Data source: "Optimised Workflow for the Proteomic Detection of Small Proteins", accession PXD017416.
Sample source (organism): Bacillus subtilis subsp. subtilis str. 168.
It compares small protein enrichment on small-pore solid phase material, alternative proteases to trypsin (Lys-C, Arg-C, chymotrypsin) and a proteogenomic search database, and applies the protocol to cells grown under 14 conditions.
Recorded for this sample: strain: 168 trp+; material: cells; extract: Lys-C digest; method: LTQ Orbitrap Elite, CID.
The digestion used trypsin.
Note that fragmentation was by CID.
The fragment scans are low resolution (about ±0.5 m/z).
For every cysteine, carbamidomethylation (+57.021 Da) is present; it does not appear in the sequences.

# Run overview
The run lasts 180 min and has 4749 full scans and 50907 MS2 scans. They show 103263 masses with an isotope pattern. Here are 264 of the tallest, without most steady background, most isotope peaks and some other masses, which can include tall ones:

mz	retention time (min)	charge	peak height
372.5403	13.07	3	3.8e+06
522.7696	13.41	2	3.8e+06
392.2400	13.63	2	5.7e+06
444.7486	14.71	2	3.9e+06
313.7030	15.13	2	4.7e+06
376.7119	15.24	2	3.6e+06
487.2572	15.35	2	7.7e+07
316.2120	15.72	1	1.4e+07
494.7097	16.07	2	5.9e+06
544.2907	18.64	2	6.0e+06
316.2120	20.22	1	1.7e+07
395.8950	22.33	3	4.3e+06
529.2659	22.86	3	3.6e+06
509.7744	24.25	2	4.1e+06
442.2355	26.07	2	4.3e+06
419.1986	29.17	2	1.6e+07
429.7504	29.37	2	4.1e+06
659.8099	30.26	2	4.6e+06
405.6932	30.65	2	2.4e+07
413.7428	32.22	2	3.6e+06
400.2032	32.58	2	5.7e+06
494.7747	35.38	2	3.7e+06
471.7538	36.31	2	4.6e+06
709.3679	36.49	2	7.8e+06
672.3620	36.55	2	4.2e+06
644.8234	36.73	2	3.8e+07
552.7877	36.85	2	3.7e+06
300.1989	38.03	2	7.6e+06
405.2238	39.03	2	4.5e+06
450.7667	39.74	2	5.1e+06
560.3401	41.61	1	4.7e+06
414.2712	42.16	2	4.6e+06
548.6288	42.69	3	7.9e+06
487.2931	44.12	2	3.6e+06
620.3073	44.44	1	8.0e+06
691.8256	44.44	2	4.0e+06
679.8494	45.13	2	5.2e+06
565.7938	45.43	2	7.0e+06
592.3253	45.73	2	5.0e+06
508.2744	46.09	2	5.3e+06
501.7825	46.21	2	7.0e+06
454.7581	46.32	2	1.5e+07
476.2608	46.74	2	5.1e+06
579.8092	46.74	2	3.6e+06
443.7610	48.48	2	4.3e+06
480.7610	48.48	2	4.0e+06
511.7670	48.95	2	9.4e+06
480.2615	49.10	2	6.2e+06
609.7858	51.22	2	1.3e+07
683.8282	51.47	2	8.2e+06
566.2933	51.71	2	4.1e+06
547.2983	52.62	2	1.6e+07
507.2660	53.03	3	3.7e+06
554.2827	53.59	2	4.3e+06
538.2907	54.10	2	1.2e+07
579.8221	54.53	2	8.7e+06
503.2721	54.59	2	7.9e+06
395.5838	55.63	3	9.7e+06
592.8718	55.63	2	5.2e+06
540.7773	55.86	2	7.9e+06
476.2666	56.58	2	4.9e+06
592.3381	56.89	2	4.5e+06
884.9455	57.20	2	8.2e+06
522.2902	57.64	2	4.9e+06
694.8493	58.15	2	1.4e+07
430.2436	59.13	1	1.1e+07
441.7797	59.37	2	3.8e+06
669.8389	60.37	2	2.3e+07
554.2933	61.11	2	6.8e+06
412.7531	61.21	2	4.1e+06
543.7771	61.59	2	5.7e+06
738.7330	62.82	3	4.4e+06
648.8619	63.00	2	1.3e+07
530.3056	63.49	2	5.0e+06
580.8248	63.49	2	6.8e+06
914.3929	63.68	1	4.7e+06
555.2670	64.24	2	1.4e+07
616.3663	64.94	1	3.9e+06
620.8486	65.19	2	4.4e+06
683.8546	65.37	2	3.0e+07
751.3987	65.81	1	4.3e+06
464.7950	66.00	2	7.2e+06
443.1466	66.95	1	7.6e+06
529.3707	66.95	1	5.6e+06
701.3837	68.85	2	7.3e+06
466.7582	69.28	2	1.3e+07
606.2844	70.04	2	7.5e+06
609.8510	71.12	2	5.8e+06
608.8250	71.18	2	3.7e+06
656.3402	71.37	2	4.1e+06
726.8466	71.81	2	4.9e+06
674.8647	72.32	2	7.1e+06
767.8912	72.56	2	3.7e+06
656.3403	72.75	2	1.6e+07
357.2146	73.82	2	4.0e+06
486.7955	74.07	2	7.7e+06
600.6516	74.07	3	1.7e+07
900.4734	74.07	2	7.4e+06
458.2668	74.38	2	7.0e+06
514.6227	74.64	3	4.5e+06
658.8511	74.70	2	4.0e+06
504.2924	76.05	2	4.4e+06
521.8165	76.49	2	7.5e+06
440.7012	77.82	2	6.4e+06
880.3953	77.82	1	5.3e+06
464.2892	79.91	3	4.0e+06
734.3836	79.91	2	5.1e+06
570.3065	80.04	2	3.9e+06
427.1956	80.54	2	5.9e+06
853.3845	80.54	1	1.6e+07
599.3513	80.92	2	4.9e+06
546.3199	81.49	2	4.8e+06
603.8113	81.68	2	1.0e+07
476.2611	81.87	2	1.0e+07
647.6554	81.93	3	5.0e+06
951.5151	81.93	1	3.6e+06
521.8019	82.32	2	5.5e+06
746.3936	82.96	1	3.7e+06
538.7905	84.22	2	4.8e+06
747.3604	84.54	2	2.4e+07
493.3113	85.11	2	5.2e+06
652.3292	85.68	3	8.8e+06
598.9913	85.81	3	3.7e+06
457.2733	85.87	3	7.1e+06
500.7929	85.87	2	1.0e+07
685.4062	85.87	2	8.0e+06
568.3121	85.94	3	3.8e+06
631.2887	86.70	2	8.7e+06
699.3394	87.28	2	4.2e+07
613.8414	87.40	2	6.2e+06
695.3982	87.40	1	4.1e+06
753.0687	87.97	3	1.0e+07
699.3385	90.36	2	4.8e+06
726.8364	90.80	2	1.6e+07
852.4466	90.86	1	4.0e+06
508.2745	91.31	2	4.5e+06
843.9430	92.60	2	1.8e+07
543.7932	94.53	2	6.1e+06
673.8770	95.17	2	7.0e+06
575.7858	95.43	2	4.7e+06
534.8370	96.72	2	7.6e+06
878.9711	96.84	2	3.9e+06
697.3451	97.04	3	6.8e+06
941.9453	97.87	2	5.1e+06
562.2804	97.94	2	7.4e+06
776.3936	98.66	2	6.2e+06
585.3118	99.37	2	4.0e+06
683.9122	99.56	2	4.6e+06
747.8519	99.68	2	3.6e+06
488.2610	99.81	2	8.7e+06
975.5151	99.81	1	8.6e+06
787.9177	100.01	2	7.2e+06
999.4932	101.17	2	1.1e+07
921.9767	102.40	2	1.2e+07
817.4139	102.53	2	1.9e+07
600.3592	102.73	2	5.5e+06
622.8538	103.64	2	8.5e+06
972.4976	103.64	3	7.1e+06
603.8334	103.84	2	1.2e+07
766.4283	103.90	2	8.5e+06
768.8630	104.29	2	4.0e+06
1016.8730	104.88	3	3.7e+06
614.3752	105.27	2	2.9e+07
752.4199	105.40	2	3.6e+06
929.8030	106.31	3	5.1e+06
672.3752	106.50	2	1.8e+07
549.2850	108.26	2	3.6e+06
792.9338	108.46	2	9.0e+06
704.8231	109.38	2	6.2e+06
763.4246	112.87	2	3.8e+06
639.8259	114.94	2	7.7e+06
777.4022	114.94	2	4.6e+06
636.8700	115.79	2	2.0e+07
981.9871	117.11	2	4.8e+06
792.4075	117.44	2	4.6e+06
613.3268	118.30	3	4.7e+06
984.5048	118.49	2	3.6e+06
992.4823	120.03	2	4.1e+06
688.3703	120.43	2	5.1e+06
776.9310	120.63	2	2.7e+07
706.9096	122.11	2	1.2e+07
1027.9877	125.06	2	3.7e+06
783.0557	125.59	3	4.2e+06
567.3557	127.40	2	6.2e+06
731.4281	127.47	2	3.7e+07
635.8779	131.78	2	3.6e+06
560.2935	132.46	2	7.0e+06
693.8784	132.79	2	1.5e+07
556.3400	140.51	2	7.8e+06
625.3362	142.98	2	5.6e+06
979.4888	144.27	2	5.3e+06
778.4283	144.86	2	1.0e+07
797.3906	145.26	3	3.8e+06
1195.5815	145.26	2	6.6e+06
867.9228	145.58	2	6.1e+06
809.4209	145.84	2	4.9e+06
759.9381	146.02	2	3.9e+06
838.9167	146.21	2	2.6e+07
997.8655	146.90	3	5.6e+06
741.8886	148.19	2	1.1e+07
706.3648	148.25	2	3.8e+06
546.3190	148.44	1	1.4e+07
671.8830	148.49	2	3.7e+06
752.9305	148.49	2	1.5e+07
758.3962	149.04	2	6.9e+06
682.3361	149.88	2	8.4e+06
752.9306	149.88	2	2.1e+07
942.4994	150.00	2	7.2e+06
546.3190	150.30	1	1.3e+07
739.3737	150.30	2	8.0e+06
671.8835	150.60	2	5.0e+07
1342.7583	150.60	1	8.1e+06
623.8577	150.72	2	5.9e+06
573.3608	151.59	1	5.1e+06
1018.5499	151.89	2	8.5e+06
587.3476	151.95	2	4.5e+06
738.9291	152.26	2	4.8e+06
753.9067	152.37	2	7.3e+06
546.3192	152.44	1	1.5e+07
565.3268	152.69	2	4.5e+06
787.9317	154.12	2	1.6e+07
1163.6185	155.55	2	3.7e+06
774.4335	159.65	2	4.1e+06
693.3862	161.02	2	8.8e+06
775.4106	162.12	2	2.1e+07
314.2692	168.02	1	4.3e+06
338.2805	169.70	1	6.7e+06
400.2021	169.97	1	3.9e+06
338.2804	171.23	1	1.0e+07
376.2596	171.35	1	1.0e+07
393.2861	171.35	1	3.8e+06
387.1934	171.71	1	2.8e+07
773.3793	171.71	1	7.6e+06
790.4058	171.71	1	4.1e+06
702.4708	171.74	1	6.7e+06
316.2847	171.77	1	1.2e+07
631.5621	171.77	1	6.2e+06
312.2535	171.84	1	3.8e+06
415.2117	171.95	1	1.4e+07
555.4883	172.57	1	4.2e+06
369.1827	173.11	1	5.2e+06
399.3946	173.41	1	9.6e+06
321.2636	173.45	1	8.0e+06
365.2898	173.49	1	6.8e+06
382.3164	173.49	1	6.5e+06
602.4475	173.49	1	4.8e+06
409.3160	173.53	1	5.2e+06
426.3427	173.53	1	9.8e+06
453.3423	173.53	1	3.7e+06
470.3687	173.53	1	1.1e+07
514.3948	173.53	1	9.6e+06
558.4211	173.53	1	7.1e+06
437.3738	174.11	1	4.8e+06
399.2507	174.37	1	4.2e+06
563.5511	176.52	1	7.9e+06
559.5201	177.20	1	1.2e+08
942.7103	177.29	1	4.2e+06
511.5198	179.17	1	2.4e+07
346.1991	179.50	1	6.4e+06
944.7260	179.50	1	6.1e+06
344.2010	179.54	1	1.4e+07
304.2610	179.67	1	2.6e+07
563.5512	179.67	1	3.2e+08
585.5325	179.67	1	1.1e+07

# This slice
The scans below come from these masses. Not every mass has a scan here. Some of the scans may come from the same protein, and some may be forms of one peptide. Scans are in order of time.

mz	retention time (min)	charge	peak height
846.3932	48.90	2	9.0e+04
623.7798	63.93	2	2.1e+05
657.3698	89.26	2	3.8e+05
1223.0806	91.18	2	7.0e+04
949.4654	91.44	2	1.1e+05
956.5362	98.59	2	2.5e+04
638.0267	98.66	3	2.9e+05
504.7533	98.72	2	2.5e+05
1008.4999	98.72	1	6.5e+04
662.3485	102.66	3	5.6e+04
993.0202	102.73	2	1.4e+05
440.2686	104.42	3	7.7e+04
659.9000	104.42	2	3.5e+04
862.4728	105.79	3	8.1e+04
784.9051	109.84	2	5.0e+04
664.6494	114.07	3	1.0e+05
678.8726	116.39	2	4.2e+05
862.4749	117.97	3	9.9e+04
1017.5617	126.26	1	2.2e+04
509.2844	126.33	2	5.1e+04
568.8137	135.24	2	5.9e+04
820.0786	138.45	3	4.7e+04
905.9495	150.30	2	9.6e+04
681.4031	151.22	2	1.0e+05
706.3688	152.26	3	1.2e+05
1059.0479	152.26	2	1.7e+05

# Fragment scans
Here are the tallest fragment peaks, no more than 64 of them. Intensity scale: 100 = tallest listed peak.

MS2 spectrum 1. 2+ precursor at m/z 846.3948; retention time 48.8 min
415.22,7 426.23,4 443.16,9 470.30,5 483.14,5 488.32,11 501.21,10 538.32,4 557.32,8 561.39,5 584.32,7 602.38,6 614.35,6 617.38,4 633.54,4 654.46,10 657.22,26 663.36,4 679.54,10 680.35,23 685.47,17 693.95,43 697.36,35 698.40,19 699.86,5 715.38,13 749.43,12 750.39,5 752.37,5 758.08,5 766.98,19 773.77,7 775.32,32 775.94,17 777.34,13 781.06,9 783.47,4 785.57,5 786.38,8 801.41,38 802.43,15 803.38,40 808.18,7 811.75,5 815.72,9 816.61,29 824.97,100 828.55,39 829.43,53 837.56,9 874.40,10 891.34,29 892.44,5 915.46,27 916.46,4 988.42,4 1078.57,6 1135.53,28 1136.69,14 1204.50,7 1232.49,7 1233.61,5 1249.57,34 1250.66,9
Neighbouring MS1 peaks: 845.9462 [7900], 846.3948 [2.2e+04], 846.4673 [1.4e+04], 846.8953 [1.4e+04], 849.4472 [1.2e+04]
Suggested sequence: (carb)-VYHNGYNPSENNIK (likely)
Protein: SPbeta prophage-derived glycosyltransferase SunS (sunS, O31986), if the peptide is right
Fragment ions: 415.22 -> a3 | 443.16 -> b3 | 470.30 -> y4-H2O | 488.32 -> y4 | 557.32 -> b4 | 614.35 -> b5 | 617.38 -> y5 | 693.95 -> y12++ | 749.43 -> a6 | 775.32 -> y13++ | 777.34 -> b6 | 783.47 -> y7-H2O | 801.41 -> y7 | 802.43 -> y7 isotope | 837.56 -> precursor-H2O++ | 874.40 -> b7-NH3 | 891.34 -> b7 | 892.44 -> b7 isotope | 915.46 -> y8 | 916.46 -> y8 isotope | 988.42 -> b8 | 1078.57 -> y9 | 1135.53 -> y10 | 1136.69 -> y10 isotope | 1204.50 -> b10 | 1232.49 -> y11-NH3 | 1233.61 -> y11-NH3 isotope | 1249.57 -> y11 | 1250.66 -> y11 isotope

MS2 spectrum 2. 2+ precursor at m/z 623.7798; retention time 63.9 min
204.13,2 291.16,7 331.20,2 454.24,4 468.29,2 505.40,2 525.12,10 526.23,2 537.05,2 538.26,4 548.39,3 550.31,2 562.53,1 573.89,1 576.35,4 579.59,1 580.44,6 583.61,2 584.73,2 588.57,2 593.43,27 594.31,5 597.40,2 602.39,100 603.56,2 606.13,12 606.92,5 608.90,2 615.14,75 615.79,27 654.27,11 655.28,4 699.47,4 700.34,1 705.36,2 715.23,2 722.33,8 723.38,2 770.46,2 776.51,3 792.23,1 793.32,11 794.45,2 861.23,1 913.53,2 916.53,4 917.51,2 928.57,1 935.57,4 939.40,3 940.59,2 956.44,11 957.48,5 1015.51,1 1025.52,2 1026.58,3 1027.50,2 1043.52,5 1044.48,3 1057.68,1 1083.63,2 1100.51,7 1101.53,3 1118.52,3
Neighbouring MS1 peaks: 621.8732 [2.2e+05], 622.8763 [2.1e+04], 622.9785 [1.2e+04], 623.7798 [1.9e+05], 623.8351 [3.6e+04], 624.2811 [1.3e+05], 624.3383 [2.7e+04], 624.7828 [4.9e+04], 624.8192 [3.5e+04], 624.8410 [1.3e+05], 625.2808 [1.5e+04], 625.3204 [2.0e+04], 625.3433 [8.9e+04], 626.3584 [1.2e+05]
Suggested sequence: (carb)-MRFDEAYSGK (very likely)
Protein: Agmatinase (speB, P70999)
Fragment ions: 204.13 -> y2 | 291.16 -> y3 | 454.24 -> y4 | 525.12 -> y5 | 526.23 -> y5 isotope | 576.35 -> b4-NH3 | 593.43 -> b4 | 594.31 -> b4 isotope | 615.14 -> precursor-H2O++ | 654.27 -> y6 | 655.28 -> y6 isotope | 722.33 -> b5 | 723.38 -> b5 isotope | 793.32 -> b6 | 794.45 -> b6 isotope | 916.53 -> y8 | 917.51 -> y8 isotope | 939.40 -> b7-NH3 | 940.59 -> b7-NH3 isotope | 956.44 -> b7 | 957.48 -> b7 isotope | 1026.58 -> b8-NH3 | 1027.50 -> b8-NH3 isotope | 1043.52 -> b8 | 1044.48 -> b8 isotope | 1100.51 -> b9 | 1101.53 -> b9 isotope

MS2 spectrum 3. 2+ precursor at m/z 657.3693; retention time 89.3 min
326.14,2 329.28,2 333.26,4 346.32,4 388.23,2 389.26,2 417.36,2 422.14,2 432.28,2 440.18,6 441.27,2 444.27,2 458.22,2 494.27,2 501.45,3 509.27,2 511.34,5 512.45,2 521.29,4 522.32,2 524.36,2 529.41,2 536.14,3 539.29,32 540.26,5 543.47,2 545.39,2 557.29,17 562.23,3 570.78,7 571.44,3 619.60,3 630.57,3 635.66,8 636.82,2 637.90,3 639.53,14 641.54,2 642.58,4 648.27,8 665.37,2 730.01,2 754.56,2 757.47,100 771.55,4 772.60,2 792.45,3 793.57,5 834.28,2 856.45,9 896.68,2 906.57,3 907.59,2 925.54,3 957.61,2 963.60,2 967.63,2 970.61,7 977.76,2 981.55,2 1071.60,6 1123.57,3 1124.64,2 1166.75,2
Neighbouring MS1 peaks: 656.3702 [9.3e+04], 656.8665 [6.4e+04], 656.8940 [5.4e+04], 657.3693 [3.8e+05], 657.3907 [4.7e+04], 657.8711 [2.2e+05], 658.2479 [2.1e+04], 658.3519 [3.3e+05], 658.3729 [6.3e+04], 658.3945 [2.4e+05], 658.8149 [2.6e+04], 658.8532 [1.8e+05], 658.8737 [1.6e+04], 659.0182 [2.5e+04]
Suggested sequence: ELTNVPDIVSVK (near certain)
Protein: D-3-phosphoglycerate dehydrogenase (serA, P35136)
Fragment ions: 333.26 -> y3 | 432.28 -> y4 | 440.18 -> b4-H2O | 539.29 -> b5-H2O | 545.39 -> y5 | 557.29 -> b5 | 648.27 -> precursor-H2O++ | 757.47 -> y7 | 856.45 -> y8 | 970.61 -> y9 | 981.55 -> b9 | 1071.60 -> y10

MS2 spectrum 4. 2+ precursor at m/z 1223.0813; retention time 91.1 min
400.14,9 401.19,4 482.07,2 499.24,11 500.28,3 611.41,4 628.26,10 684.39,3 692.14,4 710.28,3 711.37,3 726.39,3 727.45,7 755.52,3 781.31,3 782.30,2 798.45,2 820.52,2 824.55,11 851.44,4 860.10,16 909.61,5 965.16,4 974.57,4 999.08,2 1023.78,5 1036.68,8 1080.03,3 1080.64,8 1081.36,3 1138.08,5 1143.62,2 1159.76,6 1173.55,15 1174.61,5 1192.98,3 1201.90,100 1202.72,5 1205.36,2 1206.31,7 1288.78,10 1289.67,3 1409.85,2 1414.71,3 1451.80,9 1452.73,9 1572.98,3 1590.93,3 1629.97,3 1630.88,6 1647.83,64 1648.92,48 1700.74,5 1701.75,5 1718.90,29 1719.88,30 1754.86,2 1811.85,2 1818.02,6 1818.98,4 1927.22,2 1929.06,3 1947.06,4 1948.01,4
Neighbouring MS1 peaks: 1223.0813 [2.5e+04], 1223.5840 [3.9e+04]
Suggested sequence: (carb)-GADLVEVAPVYDHSEQTANTASK (toss-up)
Protein: Agmatinase (speB, P70999), if the peptide is right
Fragment ions: 400.14 -> b4 | 499.24 -> b5 | 500.28 -> b5 isotope | 628.26 -> b6 | 726.39 -> y13++ | 727.45 -> b7 | 798.45 -> b8 | 820.52 -> y8 | 824.55 -> y15++ | 860.10 -> y16++ | 909.61 -> y17++ | 1023.78 -> y19++ | 1036.68 -> y10 | 1080.03 -> y20++ | 1173.55 -> y11 | 1174.61 -> y11 isotope | 1288.78 -> y12 | 1289.67 -> y12 isotope | 1409.85 -> b13 | 1451.80 -> y13 | 1452.73 -> y13 isotope | 1629.97 -> y15-H2O | 1630.88 -> y15-NH3 | 1647.83 -> y15 | 1648.92 -> y15 isotope | 1700.74 -> y16-H2O | 1701.75 -> y16-H2O isotope | 1718.90 -> y16 | 1719.88 -> y16 isotope | 1818.02 -> y17 | 1818.98 -> y17 isotope | 1929.06 -> y18-H2O | 1947.06 -> y18 | 1948.01 -> y18 isotope

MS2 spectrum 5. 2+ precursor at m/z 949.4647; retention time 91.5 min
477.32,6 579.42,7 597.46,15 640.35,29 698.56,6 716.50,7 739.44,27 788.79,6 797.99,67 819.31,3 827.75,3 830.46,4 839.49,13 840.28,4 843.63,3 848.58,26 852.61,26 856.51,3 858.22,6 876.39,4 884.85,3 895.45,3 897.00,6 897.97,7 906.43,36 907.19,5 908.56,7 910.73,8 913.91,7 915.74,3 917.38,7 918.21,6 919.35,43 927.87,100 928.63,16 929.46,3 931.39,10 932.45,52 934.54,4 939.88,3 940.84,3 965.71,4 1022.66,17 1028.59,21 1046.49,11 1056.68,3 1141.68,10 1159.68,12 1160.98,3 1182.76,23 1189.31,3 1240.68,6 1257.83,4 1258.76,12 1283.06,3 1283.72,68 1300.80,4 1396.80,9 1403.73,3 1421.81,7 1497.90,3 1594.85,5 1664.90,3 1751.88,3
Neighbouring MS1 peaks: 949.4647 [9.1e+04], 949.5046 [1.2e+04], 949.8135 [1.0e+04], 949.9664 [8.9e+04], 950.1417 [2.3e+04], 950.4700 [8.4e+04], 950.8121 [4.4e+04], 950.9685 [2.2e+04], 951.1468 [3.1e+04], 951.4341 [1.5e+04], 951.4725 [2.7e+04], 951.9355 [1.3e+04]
Suggested sequence: SDTPTITCGIIVYNESK (near certain)
Protein: SPbeta prophage-derived glycosyltransferase SunS (sunS, O31986)
Fragment ions: 477.32 -> y4 | 597.46 -> b6-H2O | 640.35 -> y5 | 698.56 -> b7-H2O | 716.50 -> b7 | 739.44 -> y6 | 797.99 -> y14++ | 839.49 -> y15-H2O++ | 848.58 -> y15++ | 852.61 -> y7 | 876.39 -> b8 | 906.43 -> y16++ | 965.71 -> y8 | 1022.66 -> y9 | 1028.59 -> b10-H2O | 1046.49 -> b10 | 1141.68 -> b11-H2O | 1159.68 -> b11 | 1182.76 -> y10 | 1240.68 -> b12-H2O | 1258.76 -> b12 | 1283.72 -> y11 | 1396.80 -> y12 | 1403.73 -> b13-H2O | 1421.81 -> b13 | 1497.90 -> y13 | 1594.85 -> y14 | 1664.90 -> b15 | 1751.88 -> b16

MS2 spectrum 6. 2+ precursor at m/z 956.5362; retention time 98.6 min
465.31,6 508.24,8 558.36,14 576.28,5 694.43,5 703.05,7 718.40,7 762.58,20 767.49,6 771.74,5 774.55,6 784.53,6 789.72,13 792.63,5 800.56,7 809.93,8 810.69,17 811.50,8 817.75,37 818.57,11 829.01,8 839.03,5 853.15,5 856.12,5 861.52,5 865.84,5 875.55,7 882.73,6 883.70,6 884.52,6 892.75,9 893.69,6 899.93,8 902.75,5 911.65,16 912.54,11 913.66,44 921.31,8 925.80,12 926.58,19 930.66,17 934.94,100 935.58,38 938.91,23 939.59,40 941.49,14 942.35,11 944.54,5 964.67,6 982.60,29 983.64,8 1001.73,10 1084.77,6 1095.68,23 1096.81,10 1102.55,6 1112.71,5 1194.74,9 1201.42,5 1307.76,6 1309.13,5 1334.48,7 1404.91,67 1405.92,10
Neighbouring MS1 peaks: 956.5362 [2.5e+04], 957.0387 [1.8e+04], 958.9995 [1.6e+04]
Suggested sequence: (carb)-LVDHPLVIATPHLGASTK (toss-up)
Protein: D-3-phosphoglycerate dehydrogenase (serA, P35136), if the peptide is right
Fragment ions: 508.24 -> b4 | 558.36 -> y6-H2O | 703.05 -> y14++ | 718.40 -> b6 | 762.58 -> y15-H2O++ | 771.74 -> y15++ | 789.72 -> b15++ or a7 | 792.63 -> y8-H2O | 800.56 -> b7-NH3 | 810.69 -> y8 | 811.50 -> y8 isotope | 817.75 -> b7 | 818.57 -> b7 isotope | 829.01 -> y16++ | 902.75 -> a8 | 911.65 -> y9 | 912.54 -> y9 isotope | 930.66 -> b8 | 964.67 -> y10-H2O | 982.60 -> y10 | 1001.73 -> b9 | 1084.77 -> b10-H2O | 1095.68 -> y11 | 1096.81 -> y11 isotope | 1194.74 -> y12 | 1404.91 -> y14 | 1405.92 -> y14 isotope

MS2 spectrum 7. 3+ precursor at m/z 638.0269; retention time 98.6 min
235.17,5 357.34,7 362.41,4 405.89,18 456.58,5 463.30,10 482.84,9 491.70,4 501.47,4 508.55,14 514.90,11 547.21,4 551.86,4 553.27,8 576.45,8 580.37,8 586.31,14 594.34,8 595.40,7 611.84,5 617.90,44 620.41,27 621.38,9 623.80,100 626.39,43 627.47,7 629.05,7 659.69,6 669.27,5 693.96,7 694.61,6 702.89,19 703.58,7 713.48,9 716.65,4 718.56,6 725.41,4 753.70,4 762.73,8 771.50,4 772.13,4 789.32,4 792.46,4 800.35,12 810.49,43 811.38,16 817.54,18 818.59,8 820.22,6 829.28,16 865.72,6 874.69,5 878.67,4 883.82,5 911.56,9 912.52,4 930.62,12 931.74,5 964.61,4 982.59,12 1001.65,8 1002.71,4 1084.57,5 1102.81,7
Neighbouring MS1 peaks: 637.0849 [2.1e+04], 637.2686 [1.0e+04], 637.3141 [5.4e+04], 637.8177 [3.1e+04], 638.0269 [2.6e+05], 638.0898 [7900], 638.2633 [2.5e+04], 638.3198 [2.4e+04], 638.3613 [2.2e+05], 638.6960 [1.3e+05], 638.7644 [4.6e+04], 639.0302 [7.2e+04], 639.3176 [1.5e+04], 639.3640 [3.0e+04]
Suggested sequence: (carb)-LVDHPLVIATPHLGASTK (very likely)
Protein: D-3-phosphoglycerate dehydrogenase (serA, P35136)
Fragment ions: 357.34 -> y7++ | 405.89 -> y8++ | 463.30 -> y5 | 482.84 -> y10-H2O++ | 501.47 -> b9++ | 514.90 -> y15+++ | 551.86 -> b10++ | 553.27 -> y16+++ | 576.45 -> y6 | 586.31 -> y17+++ | 702.89 -> y14++ | 713.48 -> y7 | 718.56 -> b6 | 725.41 -> b13++ | 771.50 -> y15++ | 792.46 -> y8-H2O | 810.49 -> y8 | 811.38 -> y8 isotope | 817.54 -> b7 | 818.59 -> b7 isotope | 829.28 -> y16++ | 878.67 -> y17++ | 911.56 -> y9 | 930.62 -> b8 | 931.74 -> b8 isotope | 964.61 -> y10-H2O | 982.59 -> y10 | 1001.65 -> b9 | 1002.71 -> b9 isotope | 1102.81 -> b10

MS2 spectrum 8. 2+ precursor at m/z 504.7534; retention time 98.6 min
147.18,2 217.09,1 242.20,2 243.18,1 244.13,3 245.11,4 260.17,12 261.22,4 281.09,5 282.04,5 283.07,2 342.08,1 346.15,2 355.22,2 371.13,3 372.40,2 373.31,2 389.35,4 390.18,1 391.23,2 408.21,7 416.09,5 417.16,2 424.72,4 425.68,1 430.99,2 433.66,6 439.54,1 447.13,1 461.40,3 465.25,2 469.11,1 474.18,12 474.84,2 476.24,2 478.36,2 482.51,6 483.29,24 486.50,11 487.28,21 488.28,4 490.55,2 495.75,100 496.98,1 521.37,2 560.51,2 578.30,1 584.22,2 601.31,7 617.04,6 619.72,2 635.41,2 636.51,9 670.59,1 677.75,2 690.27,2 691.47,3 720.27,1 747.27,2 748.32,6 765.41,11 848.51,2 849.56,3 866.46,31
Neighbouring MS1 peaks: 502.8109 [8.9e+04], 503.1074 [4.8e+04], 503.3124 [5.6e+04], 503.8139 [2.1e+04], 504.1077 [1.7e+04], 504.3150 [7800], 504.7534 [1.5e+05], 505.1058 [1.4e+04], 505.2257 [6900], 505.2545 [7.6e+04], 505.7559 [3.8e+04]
Suggested sequence: (carb)-VTEDLFNK (very likely)
Protein: D-3-phosphoglycerate dehydrogenase (serA, P35136)
Fragment ions: 373.31 -> b3 | 391.23 -> y3-NH3 | 408.21 -> y3 | 495.75 -> precursor-H2O++ | 601.31 -> b5 | 636.51 -> y5 | 765.41 -> y6 | 848.51 -> y7-H2O | 866.46 -> y7

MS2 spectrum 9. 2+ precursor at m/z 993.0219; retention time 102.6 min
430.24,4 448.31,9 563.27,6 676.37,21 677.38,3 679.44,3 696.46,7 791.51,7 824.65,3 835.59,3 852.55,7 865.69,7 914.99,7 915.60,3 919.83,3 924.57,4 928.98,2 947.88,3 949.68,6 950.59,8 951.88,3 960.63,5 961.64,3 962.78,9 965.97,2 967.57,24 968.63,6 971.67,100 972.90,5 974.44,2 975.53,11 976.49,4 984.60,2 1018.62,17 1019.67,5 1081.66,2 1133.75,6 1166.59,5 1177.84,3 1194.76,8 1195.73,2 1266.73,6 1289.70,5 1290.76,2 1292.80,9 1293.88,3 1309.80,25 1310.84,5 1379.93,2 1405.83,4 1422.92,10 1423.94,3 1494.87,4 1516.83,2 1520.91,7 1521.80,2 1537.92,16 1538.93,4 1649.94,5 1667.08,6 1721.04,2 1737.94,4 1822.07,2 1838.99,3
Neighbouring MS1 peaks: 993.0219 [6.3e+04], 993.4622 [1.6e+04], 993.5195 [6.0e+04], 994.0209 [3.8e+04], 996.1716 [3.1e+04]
Suggested sequence: (carb)-IVGRAGVGVDNIDIDEATK (very likely)
Protein: D-3-phosphoglycerate dehydrogenase (serA, P35136)
Fragment ions: 430.24 -> y4-H2O | 448.31 -> y4 | 563.27 -> y5 | 676.37 -> y6 | 677.38 -> y6 isotope | 679.44 -> b7-NH3 | 696.46 -> b7 | 791.51 -> y7 | 824.65 -> a9 | 835.59 -> b9-NH3 | 852.55 -> b9 | 865.69 -> y17++ | 949.68 -> b10-H2O | 950.59 -> b10-NH3 | 967.57 -> b10 | 968.63 -> b10 isotope | 1018.62 -> y9 | 1019.67 -> y9 isotope | 1081.66 -> b11 | 1133.75 -> y10 | 1177.84 -> b12-NH3 | 1194.76 -> b12 | 1195.73 -> b12 isotope | 1289.70 -> y12 | 1290.76 -> y12 isotope | 1292.80 -> b13-NH3 | 1293.88 -> b13-NH3 isotope | 1309.80 -> b13 | 1310.84 -> b13 isotope | 1405.83 -> b14-NH3 | 1422.92 -> b14 | 1423.94 -> b14 isotope | 1516.83 -> y15 | 1520.91 -> b15-NH3 | 1521.80 -> b15-NH3 isotope | 1537.92 -> b15 | 1538.93 -> b15 isotope | 1649.94 -> b16-NH3 | 1667.08 -> b16 | 1721.04 -> b17-NH3 | 1737.94 -> b17 | 1822.07 -> b18-NH3 | 1838.99 -> b18

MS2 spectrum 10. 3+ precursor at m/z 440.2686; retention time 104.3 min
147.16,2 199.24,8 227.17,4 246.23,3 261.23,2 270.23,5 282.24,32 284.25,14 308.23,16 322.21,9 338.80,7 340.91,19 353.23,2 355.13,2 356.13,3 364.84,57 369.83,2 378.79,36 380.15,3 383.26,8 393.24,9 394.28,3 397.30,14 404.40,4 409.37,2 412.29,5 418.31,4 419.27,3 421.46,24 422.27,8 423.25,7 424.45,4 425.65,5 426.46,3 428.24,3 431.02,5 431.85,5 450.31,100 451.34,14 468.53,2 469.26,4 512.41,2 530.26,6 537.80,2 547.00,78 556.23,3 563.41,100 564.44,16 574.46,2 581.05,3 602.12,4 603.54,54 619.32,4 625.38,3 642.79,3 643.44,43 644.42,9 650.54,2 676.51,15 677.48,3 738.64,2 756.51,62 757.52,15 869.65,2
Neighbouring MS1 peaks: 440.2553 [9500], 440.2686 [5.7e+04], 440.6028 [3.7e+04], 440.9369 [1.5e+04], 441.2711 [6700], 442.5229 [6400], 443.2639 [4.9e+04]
Suggested sequence: IIREMLLGFVK (near certain)
Protein: Agmatinase (speB, P70999)
Fragment ions: 147.16 -> y1 | 199.24 -> a2 | 227.17 -> b2 | 246.23 -> y2 | 282.24 -> y5++ | 322.21 -> b5++ | 338.80 -> y6++ | 364.84 -> y9+++ | 378.79 -> b6++ | 383.26 -> b3 | 393.24 -> y3 | 394.28 -> y3 isotope | 404.40 -> y7++ | 450.31 -> y4 | 451.34 -> y4 isotope | 512.41 -> b4 | 547.00 -> y9++ | 563.41 -> y5 | 564.44 -> y5 isotope | 603.54 -> y10++ | 625.38 -> b5-H2O | 643.44 -> b5 | 644.42 -> b5 isotope | 676.51 -> y6 | 677.48 -> y6 isotope | 756.51 -> b6 | 757.52 -> b6 isotope | 869.65 -> b7

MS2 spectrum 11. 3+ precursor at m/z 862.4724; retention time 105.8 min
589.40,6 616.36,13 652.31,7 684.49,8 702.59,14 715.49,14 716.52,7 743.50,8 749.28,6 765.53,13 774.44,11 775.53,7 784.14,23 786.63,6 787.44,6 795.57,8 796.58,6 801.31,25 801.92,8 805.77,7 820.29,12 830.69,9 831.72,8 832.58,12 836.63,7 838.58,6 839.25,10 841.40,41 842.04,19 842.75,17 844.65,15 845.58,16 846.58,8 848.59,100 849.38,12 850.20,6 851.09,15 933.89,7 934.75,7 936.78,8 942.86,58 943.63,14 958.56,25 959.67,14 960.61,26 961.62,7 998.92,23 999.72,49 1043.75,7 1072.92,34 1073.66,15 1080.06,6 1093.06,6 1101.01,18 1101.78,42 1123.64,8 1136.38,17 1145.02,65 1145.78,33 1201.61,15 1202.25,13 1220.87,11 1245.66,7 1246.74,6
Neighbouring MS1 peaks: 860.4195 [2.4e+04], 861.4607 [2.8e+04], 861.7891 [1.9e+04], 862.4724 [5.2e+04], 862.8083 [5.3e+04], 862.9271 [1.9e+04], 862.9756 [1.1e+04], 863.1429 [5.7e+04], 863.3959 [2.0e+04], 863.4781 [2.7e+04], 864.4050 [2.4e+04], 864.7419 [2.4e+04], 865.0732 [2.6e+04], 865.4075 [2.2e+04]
Suggested sequence: ALLSGFLK(carb)PRVDSTVNEVNAGGVAK (long shot)
Protein: D-3-phosphoglycerate dehydrogenase (serA, P35136), if the peptide is right
Fragment ions: 589.40 -> b6 | 616.36 -> y7 | 684.49 -> b7-H2O | 702.59 -> b7 | 715.49 -> y8 | 716.52 -> y8 isotope | 801.31 -> y23+++ | 844.65 -> y9 | 845.58 -> a8 | 942.86 -> y18++ | 958.56 -> y10 | 959.67 -> y10 isotope | 1072.92 -> y20++ | 1101.01 -> y21++ | 1145.02 -> y22++ | 1201.61 -> y23++ | 1245.66 -> y13 | 1246.74 -> y13 isotope

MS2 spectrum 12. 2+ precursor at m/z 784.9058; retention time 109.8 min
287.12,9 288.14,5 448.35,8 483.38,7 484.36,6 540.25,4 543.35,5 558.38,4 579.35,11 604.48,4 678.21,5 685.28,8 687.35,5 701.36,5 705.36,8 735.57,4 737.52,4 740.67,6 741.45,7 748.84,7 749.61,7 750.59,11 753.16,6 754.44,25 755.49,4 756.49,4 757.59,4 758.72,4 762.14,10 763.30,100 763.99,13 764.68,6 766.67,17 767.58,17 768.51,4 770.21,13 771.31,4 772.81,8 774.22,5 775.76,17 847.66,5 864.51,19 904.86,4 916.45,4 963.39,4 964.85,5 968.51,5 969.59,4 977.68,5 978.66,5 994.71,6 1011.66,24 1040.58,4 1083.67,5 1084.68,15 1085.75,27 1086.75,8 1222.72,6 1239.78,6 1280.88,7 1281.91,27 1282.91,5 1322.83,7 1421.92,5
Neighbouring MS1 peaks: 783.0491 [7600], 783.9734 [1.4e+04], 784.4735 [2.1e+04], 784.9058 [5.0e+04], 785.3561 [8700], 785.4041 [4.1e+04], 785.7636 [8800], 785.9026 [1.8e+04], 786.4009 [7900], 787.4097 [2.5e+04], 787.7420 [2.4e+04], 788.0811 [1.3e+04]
Suggested sequence: VTEDLFNK(carb)MTSLK (very likely)
Protein: D-3-phosphoglycerate dehydrogenase (serA, P35136)
Fragment ions: 448.35 -> y4 | 540.25 -> b5-H2O | 558.38 -> b5 | 579.35 -> y5 | 687.35 -> b6-H2O | 705.36 -> b6 | 735.57 -> y12++ | 750.59 -> y6 | 775.76 -> precursor-H2O++ | 864.51 -> y7 | 1011.66 -> y8 | 1239.78 -> y10

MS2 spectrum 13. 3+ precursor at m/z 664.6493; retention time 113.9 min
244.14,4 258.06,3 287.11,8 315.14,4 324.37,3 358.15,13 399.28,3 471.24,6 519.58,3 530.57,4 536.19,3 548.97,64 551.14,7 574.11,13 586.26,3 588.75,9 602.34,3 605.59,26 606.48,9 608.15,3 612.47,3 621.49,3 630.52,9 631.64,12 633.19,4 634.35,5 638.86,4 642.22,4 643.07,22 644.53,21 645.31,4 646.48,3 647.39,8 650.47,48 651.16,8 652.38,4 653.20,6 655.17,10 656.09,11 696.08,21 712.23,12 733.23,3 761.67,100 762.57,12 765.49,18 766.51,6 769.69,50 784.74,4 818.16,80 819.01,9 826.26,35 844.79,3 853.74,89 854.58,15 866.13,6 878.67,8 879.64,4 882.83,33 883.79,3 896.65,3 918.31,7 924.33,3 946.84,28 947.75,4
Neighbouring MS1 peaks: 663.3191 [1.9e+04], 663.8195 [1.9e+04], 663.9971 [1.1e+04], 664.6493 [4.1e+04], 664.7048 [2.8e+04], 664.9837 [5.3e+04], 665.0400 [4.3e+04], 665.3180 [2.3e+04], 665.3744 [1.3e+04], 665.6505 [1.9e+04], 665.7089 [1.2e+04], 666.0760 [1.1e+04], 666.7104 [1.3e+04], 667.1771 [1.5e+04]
Suggested sequence: (carb)-GGEAIMMLSFDRHLEDK (very likely)
Protein: D-3-phosphoglycerate dehydrogenase (serA, P35136)
Fragment ions: 244.14 -> y2-H2O | 287.11 -> b3 | 358.15 -> b4 | 471.24 -> b5 | 574.11 -> y9++ | 602.34 -> b6 | 630.52 -> y10++ | 631.64 -> y16+++ | 696.08 -> y11++ | 733.23 -> b7 | 761.67 -> y12++ | 818.16 -> y13++ | 853.74 -> y14++ | 866.13 -> b15++ | 946.84 -> y16++

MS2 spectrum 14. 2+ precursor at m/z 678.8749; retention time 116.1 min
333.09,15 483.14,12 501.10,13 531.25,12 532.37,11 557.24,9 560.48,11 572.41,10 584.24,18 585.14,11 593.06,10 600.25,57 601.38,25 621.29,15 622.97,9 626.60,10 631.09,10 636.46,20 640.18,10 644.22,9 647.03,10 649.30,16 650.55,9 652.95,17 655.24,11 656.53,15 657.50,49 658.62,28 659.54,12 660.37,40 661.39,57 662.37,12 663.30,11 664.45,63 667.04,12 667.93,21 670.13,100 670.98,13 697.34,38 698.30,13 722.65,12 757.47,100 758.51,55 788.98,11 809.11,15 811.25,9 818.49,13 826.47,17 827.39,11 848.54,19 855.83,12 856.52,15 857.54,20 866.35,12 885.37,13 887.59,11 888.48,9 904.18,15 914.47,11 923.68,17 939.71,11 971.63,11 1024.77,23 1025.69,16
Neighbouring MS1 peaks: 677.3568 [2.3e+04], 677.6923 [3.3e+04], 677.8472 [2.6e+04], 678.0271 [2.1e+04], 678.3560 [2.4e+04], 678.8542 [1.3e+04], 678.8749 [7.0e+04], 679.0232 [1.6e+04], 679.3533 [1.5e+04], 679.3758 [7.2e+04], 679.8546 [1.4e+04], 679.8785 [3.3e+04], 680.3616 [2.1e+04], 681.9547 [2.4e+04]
Suggested sequence: no reliable match

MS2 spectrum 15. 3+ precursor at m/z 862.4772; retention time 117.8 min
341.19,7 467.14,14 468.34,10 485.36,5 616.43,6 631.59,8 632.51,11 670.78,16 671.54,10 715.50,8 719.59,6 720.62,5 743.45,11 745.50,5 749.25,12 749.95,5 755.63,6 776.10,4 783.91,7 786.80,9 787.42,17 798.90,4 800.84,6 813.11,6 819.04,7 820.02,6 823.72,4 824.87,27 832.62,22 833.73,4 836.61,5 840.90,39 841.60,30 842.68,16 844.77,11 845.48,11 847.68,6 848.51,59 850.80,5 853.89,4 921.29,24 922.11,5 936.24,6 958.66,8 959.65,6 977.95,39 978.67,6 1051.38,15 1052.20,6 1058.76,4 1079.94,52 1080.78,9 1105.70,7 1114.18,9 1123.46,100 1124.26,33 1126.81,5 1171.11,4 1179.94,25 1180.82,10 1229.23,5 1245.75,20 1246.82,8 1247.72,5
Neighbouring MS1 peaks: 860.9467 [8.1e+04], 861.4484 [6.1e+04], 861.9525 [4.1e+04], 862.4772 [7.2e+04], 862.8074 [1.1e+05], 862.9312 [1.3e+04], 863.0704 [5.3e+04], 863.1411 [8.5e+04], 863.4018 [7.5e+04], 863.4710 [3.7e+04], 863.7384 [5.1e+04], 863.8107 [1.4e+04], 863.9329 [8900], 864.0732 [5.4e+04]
Suggested sequence: (carb)-ALLSGFLKPRVDSTVNEVNAGGVAK (very likely)
Protein: D-3-phosphoglycerate dehydrogenase (serA, P35136)
Fragment ions: 341.19 -> b3 | 616.43 -> y7 | 632.51 -> b6 | 715.50 -> y8 | 745.50 -> b7 | 749.25 -> y22+++ | 824.87 -> y24+++ | 844.77 -> y9 | 921.29 -> y18++ | 936.24 -> b17++ | 958.66 -> y10 | 959.65 -> y10 isotope | 977.95 -> y19++ | 1051.38 -> y20++ | 1079.94 -> y21++ | 1114.18 -> y22-H2O++ | 1123.46 -> y22++ | 1126.81 -> b10 | 1179.94 -> y23++ | 1245.75 -> y13 | 1246.82 -> y13 isotope

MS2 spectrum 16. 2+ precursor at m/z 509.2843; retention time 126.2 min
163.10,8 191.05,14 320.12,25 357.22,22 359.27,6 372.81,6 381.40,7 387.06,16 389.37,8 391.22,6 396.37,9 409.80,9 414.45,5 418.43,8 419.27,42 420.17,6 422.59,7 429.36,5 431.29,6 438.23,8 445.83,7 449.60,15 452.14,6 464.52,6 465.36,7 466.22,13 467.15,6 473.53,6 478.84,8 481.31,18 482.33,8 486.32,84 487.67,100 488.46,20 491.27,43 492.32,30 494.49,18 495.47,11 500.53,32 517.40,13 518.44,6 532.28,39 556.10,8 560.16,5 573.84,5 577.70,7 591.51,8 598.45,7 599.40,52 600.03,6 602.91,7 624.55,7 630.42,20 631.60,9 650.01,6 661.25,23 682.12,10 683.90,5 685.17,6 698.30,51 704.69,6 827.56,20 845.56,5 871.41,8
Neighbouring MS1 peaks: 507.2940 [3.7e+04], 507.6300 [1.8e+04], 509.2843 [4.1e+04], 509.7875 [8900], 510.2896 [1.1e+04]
Suggested sequence: (carb)-FEVLEPLK (very likely)
Protein: Agmatinase (speB, P70999)
Fragment ions: 163.10 -> a1 | 191.05 -> b1 | 320.12 -> b2 | 357.22 -> y3 | 391.22 -> a3 | 419.27 -> b3 | 420.17 -> b3 isotope | 486.32 -> y4 | 500.53 -> precursor-H2O++ | 532.28 -> b4 | 599.40 -> y5 | 661.25 -> b5 | 698.30 -> y6 | 827.56 -> y7 | 871.41 -> b7

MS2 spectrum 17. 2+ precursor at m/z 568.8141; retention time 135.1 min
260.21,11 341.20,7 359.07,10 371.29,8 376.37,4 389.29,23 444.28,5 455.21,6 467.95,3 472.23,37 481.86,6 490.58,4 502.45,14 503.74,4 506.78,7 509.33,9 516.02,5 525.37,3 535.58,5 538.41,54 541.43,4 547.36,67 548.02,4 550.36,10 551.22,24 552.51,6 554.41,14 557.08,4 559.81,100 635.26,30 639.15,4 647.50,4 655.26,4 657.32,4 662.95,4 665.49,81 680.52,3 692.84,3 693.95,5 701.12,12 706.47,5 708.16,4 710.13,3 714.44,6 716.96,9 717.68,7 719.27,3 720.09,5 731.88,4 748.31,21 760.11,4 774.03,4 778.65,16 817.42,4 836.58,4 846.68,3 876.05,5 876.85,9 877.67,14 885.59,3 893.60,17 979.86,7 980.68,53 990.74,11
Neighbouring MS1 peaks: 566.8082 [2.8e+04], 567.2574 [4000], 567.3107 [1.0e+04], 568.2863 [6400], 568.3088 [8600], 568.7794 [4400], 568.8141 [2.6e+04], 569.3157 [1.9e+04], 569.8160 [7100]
Suggested sequence: (carb)-LSDIYLELK (very likely)
Protein: SPbeta prophage-derived glycosyltransferase SunS (sunS, O31986)
Fragment ions: 260.21 -> y2 | 341.20 -> b3-H2O | 359.07 -> b3 | 371.29 -> y3-H2O | 389.29 -> y3 | 472.23 -> b4 | 502.45 -> y4 | 559.81 -> precursor-H2O++ | 635.26 -> b5 | 647.50 -> y5-H2O | 665.49 -> y5 | 748.31 -> b6 | 778.65 -> y6 | 877.67 -> b7 | 893.60 -> y7 | 980.68 -> y8 | 990.74 -> b8

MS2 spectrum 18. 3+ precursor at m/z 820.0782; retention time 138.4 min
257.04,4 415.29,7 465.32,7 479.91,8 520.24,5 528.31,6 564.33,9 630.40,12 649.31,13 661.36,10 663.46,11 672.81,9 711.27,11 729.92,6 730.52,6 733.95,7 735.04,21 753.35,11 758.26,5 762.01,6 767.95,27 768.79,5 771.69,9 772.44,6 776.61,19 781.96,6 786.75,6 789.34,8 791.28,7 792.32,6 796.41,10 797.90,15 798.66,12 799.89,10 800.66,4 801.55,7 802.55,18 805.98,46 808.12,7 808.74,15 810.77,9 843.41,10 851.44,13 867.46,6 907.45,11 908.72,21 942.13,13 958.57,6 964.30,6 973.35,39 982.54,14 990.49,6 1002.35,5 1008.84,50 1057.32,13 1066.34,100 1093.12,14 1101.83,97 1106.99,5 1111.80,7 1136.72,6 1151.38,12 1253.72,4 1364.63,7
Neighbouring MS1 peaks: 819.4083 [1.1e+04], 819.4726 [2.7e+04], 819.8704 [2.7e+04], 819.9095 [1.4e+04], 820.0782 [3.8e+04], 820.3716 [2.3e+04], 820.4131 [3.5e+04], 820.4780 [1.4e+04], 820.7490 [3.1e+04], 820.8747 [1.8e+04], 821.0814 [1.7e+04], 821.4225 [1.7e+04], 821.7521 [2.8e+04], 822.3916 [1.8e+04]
Suggested sequence: (carb)-NVADAEDELHTFDALLVRSATK (toss-up)
Protein: D-3-phosphoglycerate dehydrogenase (serA, P35136), if the peptide is right
Fragment ions: 257.04 -> b2 | 415.29 -> a4 | 479.91 -> y9++ | 649.31 -> y17+++ | 661.36 -> y6 | 672.81 -> y18+++ | 711.27 -> y19+++ | 729.92 -> y13++ | 735.04 -> y20+++ | 758.26 -> b7 | 767.95 -> y21+++ | 771.69 -> b21+++ | 851.44 -> y15++ | 908.72 -> y16++ | 958.57 -> y9 | 973.35 -> y17++ | 982.54 -> b9-H2O | 1008.84 -> y18++ | 1066.34 -> y19++ | 1101.83 -> y20++ | 1151.38 -> y21++

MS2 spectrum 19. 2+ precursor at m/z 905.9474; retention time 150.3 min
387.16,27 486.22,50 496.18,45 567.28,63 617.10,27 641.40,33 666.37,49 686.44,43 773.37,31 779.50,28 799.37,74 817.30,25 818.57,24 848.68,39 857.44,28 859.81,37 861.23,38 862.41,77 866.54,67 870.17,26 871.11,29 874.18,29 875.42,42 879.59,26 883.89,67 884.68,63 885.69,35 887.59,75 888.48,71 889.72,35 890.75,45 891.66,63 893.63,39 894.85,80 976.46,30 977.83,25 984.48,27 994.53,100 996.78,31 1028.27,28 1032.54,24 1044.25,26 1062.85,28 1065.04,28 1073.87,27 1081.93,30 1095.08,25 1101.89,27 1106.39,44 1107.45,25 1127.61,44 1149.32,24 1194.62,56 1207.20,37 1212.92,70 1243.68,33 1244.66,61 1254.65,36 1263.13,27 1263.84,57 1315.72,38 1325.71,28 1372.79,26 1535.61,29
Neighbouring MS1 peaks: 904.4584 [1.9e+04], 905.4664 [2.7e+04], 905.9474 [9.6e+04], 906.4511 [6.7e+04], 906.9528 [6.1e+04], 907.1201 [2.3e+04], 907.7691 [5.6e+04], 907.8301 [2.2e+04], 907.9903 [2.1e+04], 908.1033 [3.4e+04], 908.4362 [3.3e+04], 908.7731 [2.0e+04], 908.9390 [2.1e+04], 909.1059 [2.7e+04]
Suggested sequence: (carb)-DIDVMSIQSLVAGYEK (very likely)
Protein: SPbeta prophage-derived glycosyltransferase SunS (sunS, O31986)
Fragment ions: 387.16 -> b3 | 486.22 -> b4 | 496.18 -> y4 | 567.28 -> y5 | 666.37 -> y6 | 779.50 -> y7 | 799.37 -> b7-H2O | 817.30 -> b7 | 866.54 -> y8 | 976.46 -> y9-H2O | 994.53 -> y9 | 1032.54 -> b9 | 1194.62 -> y11 | 1244.66 -> b11 | 1315.72 -> b12 | 1325.71 -> y12 | 1372.79 -> b13 | 1535.61 -> b14

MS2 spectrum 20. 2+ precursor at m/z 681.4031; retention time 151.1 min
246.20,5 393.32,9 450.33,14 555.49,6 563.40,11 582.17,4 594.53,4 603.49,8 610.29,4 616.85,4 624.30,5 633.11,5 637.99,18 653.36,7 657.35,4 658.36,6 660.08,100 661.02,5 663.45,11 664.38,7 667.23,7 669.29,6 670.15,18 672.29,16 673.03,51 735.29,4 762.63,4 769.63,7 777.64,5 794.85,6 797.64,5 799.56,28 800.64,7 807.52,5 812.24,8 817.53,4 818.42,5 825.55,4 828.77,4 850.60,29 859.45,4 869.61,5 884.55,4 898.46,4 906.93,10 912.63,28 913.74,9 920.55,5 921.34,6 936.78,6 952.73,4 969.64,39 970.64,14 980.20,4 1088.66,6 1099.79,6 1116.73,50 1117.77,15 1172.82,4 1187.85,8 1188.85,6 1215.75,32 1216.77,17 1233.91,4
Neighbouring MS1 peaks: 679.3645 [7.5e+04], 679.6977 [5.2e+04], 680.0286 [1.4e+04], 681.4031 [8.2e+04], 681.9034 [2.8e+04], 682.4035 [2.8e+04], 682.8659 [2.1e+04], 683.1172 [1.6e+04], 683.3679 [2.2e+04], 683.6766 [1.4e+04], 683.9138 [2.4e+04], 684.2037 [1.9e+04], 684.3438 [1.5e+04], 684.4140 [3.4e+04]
Relative to scan 10, the neutral mass is about 43.01 Da heavier. Recurring here: that scan's y2, y3, y4, y5 and y10++. Moved by the same mass: scan 10's b4 to 555.49, b6 to 799.56, b7 to 912.63.
Suggested sequence: (carb)-IIREMLLGFVK (very likely)
Protein: Agmatinase (speB, P70999)
Fragment ions: 246.20 -> y2 | 393.32 -> y3 | 450.33 -> y4 | 555.49 -> b4 | 563.40 -> y5 | 603.49 -> y10++ | 672.29 -> precursor-H2O++ | 799.56 -> b6 | 800.64 -> b6 isotope | 807.52 -> y7 | 912.63 -> b7 | 913.74 -> b7 isotope | 969.64 -> b8 | 970.64 -> b8 isotope | 1088.66 -> a9 | 1116.73 -> b9 | 1117.77 -> b9 isotope | 1187.85 -> y10-H2O or a10 | 1215.75 -> b10 | 1216.77 -> b10 isotope

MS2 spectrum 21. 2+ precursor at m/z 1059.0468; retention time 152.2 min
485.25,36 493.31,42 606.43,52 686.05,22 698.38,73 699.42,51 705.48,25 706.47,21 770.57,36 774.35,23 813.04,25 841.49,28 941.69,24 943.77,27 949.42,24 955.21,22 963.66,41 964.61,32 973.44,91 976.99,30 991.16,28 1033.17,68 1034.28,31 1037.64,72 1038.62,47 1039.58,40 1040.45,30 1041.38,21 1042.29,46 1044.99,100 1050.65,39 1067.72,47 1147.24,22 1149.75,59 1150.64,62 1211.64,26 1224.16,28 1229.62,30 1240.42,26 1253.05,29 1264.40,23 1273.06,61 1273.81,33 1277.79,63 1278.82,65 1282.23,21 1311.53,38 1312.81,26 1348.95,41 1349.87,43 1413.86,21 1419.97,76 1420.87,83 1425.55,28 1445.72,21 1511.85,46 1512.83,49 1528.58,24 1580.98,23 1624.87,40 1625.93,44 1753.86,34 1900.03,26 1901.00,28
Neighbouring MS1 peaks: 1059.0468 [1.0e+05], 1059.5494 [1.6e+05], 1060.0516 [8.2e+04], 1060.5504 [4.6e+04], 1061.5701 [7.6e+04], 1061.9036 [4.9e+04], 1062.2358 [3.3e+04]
Suggested sequence: (carb)-EAQLNVAAQVSEEVLQFAK (very likely)
Protein: D-3-phosphoglycerate dehydrogenase (serA, P35136)
Fragment ions: 485.25 -> b4 | 493.31 -> y4 | 606.43 -> y5 | 698.38 -> b6 | 705.48 -> y6 | 963.66 -> y8 | 973.44 -> y18++ | 1050.65 -> y9 | 1067.72 -> b10 | 1149.75 -> y10 | 1277.79 -> y11 | 1348.95 -> y12 | 1419.97 -> y13 | 1420.87 -> y13 isotope | 1511.85 -> b14 | 1512.83 -> b14 isotope | 1624.87 -> b15 | 1625.93 -> b15 isotope | 1900.03 -> b17 | 1901.00 -> b17 isotope

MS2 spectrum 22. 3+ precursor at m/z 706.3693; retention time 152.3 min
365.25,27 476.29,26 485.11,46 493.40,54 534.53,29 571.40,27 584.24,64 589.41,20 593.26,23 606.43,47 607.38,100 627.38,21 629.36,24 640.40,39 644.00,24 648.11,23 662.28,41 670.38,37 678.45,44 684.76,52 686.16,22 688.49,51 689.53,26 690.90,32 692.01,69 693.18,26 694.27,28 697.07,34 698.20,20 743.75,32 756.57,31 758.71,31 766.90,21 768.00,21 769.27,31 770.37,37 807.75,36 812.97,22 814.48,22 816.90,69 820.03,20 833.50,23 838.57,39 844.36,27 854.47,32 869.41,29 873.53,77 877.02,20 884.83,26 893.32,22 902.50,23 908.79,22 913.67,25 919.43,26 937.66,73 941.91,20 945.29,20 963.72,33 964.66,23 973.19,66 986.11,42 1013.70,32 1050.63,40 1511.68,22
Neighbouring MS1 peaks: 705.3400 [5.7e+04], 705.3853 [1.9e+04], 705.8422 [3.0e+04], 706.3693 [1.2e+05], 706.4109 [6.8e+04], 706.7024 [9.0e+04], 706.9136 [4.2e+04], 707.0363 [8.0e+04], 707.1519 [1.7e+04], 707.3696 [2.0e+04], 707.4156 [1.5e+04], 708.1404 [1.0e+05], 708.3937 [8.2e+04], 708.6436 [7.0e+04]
The same neutral mass as scan 21, in a different charge state and at about the same time. Recurring here: that scan's b14, y4, y5, y8, y9 and y18++.
Suggested sequence: (carb)-EAQLNVAAQVSEEVLQFAK (very likely)
Protein: D-3-phosphoglycerate dehydrogenase (serA, P35136)
Fragment ions: 365.25 -> y3 | 485.11 -> b9++ or b4 | 493.40 -> y4 | 534.53 -> b10++ | 571.40 -> a5 | 589.41 -> y5-NH3 | 606.43 -> y5 | 756.57 -> b14++ | 769.27 -> b7 | 812.97 -> b15++ | 816.90 -> y15++ | 873.53 -> y16++ | 877.02 -> b16++ | 937.66 -> y17++ | 963.72 -> y8 | 964.66 -> y8 isotope | 973.19 -> y18++ | 986.11 -> b18++ | 1050.63 -> y9 | 1511.68 -> b14

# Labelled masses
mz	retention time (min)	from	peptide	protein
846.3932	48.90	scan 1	(carb)-VYHNGYNPSENNIK (uncertain)	sunS, if the peptide is right
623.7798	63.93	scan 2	(carb)-MRFDEAYSGK	speB
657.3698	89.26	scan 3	ELTNVPDIVSVK	serA
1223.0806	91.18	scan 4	(carb)-GADLVEVAPVYDHSEQTANTASK (uncertain)	speB, if the peptide is right
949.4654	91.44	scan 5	SDTPTITCGIIVYNESK	sunS
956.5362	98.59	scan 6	(carb)-LVDHPLVIATPHLGASTK (only a guess)	serA, if the peptide is right
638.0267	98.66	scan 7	(carb)-LVDHPLVIATPHLGASTK	serA
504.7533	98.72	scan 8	(carb)-VTEDLFNK	serA
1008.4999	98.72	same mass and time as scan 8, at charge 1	(carb)-VTEDLFNK	serA
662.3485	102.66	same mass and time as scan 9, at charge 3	(carb)-IVGRAGVGVDNIDIDEATK	serA
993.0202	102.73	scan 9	(carb)-IVGRAGVGVDNIDIDEATK	serA
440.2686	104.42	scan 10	IIREMLLGFVK	speB
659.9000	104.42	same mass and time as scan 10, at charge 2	IIREMLLGFVK	speB
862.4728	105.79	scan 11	ALLSGFLK(carb)PRVDSTVNEVNAGGVAK (only a guess)	serA, if the peptide is right
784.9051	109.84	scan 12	VTEDLFNK(carb)MTSLK	serA
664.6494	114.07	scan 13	(carb)-GGEAIMMLSFDRHLEDK	serA
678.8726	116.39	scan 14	unknown	-
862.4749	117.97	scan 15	(carb)-ALLSGFLKPRVDSTVNEVNAGGVAK	serA
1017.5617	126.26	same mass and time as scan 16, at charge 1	(carb)-FEVLEPLK	speB
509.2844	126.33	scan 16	(carb)-FEVLEPLK	speB
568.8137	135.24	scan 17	(carb)-LSDIYLELK	sunS
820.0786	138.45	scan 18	(carb)-NVADAEDELHTFDALLVRSATK (uncertain)	serA, if the peptide is right
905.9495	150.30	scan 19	(carb)-DIDVMSIQSLVAGYEK	sunS
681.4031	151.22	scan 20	(carb)-IIREMLLGFVK	speB
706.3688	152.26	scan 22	(carb)-EAQLNVAAQVSEEVLQFAK	serA
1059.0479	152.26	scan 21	(carb)-EAQLNVAAQVSEEVLQFAK	serA

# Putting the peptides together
- Scans 2, 10, 16 and 20: 3 peptides of Agmatinase (speB, P70999). These scans cover residues 1-10, 193-200 and 280-290 of its 290 residues. Scan 4 may belong here too.
- Scans 3, 7, 8, 9, 12, 13, 15, 21 and 22: 8 peptides of D-3-phosphoglycerate dehydrogenase (serA, P35136). These scans cover residues 52-83, 265-301, 366-390, 489-505 and 509-520 of its 525 residues. Scans 6, 11 and 18 may belong here too.
- Scans 5, 17 and 19: 3 peptides of SPbeta prophage-derived glycosyltransferase SunS (sunS, O31986). These scans cover residues 3-11 and 35-67 of its 422 residues. Scan 1 may belong here too.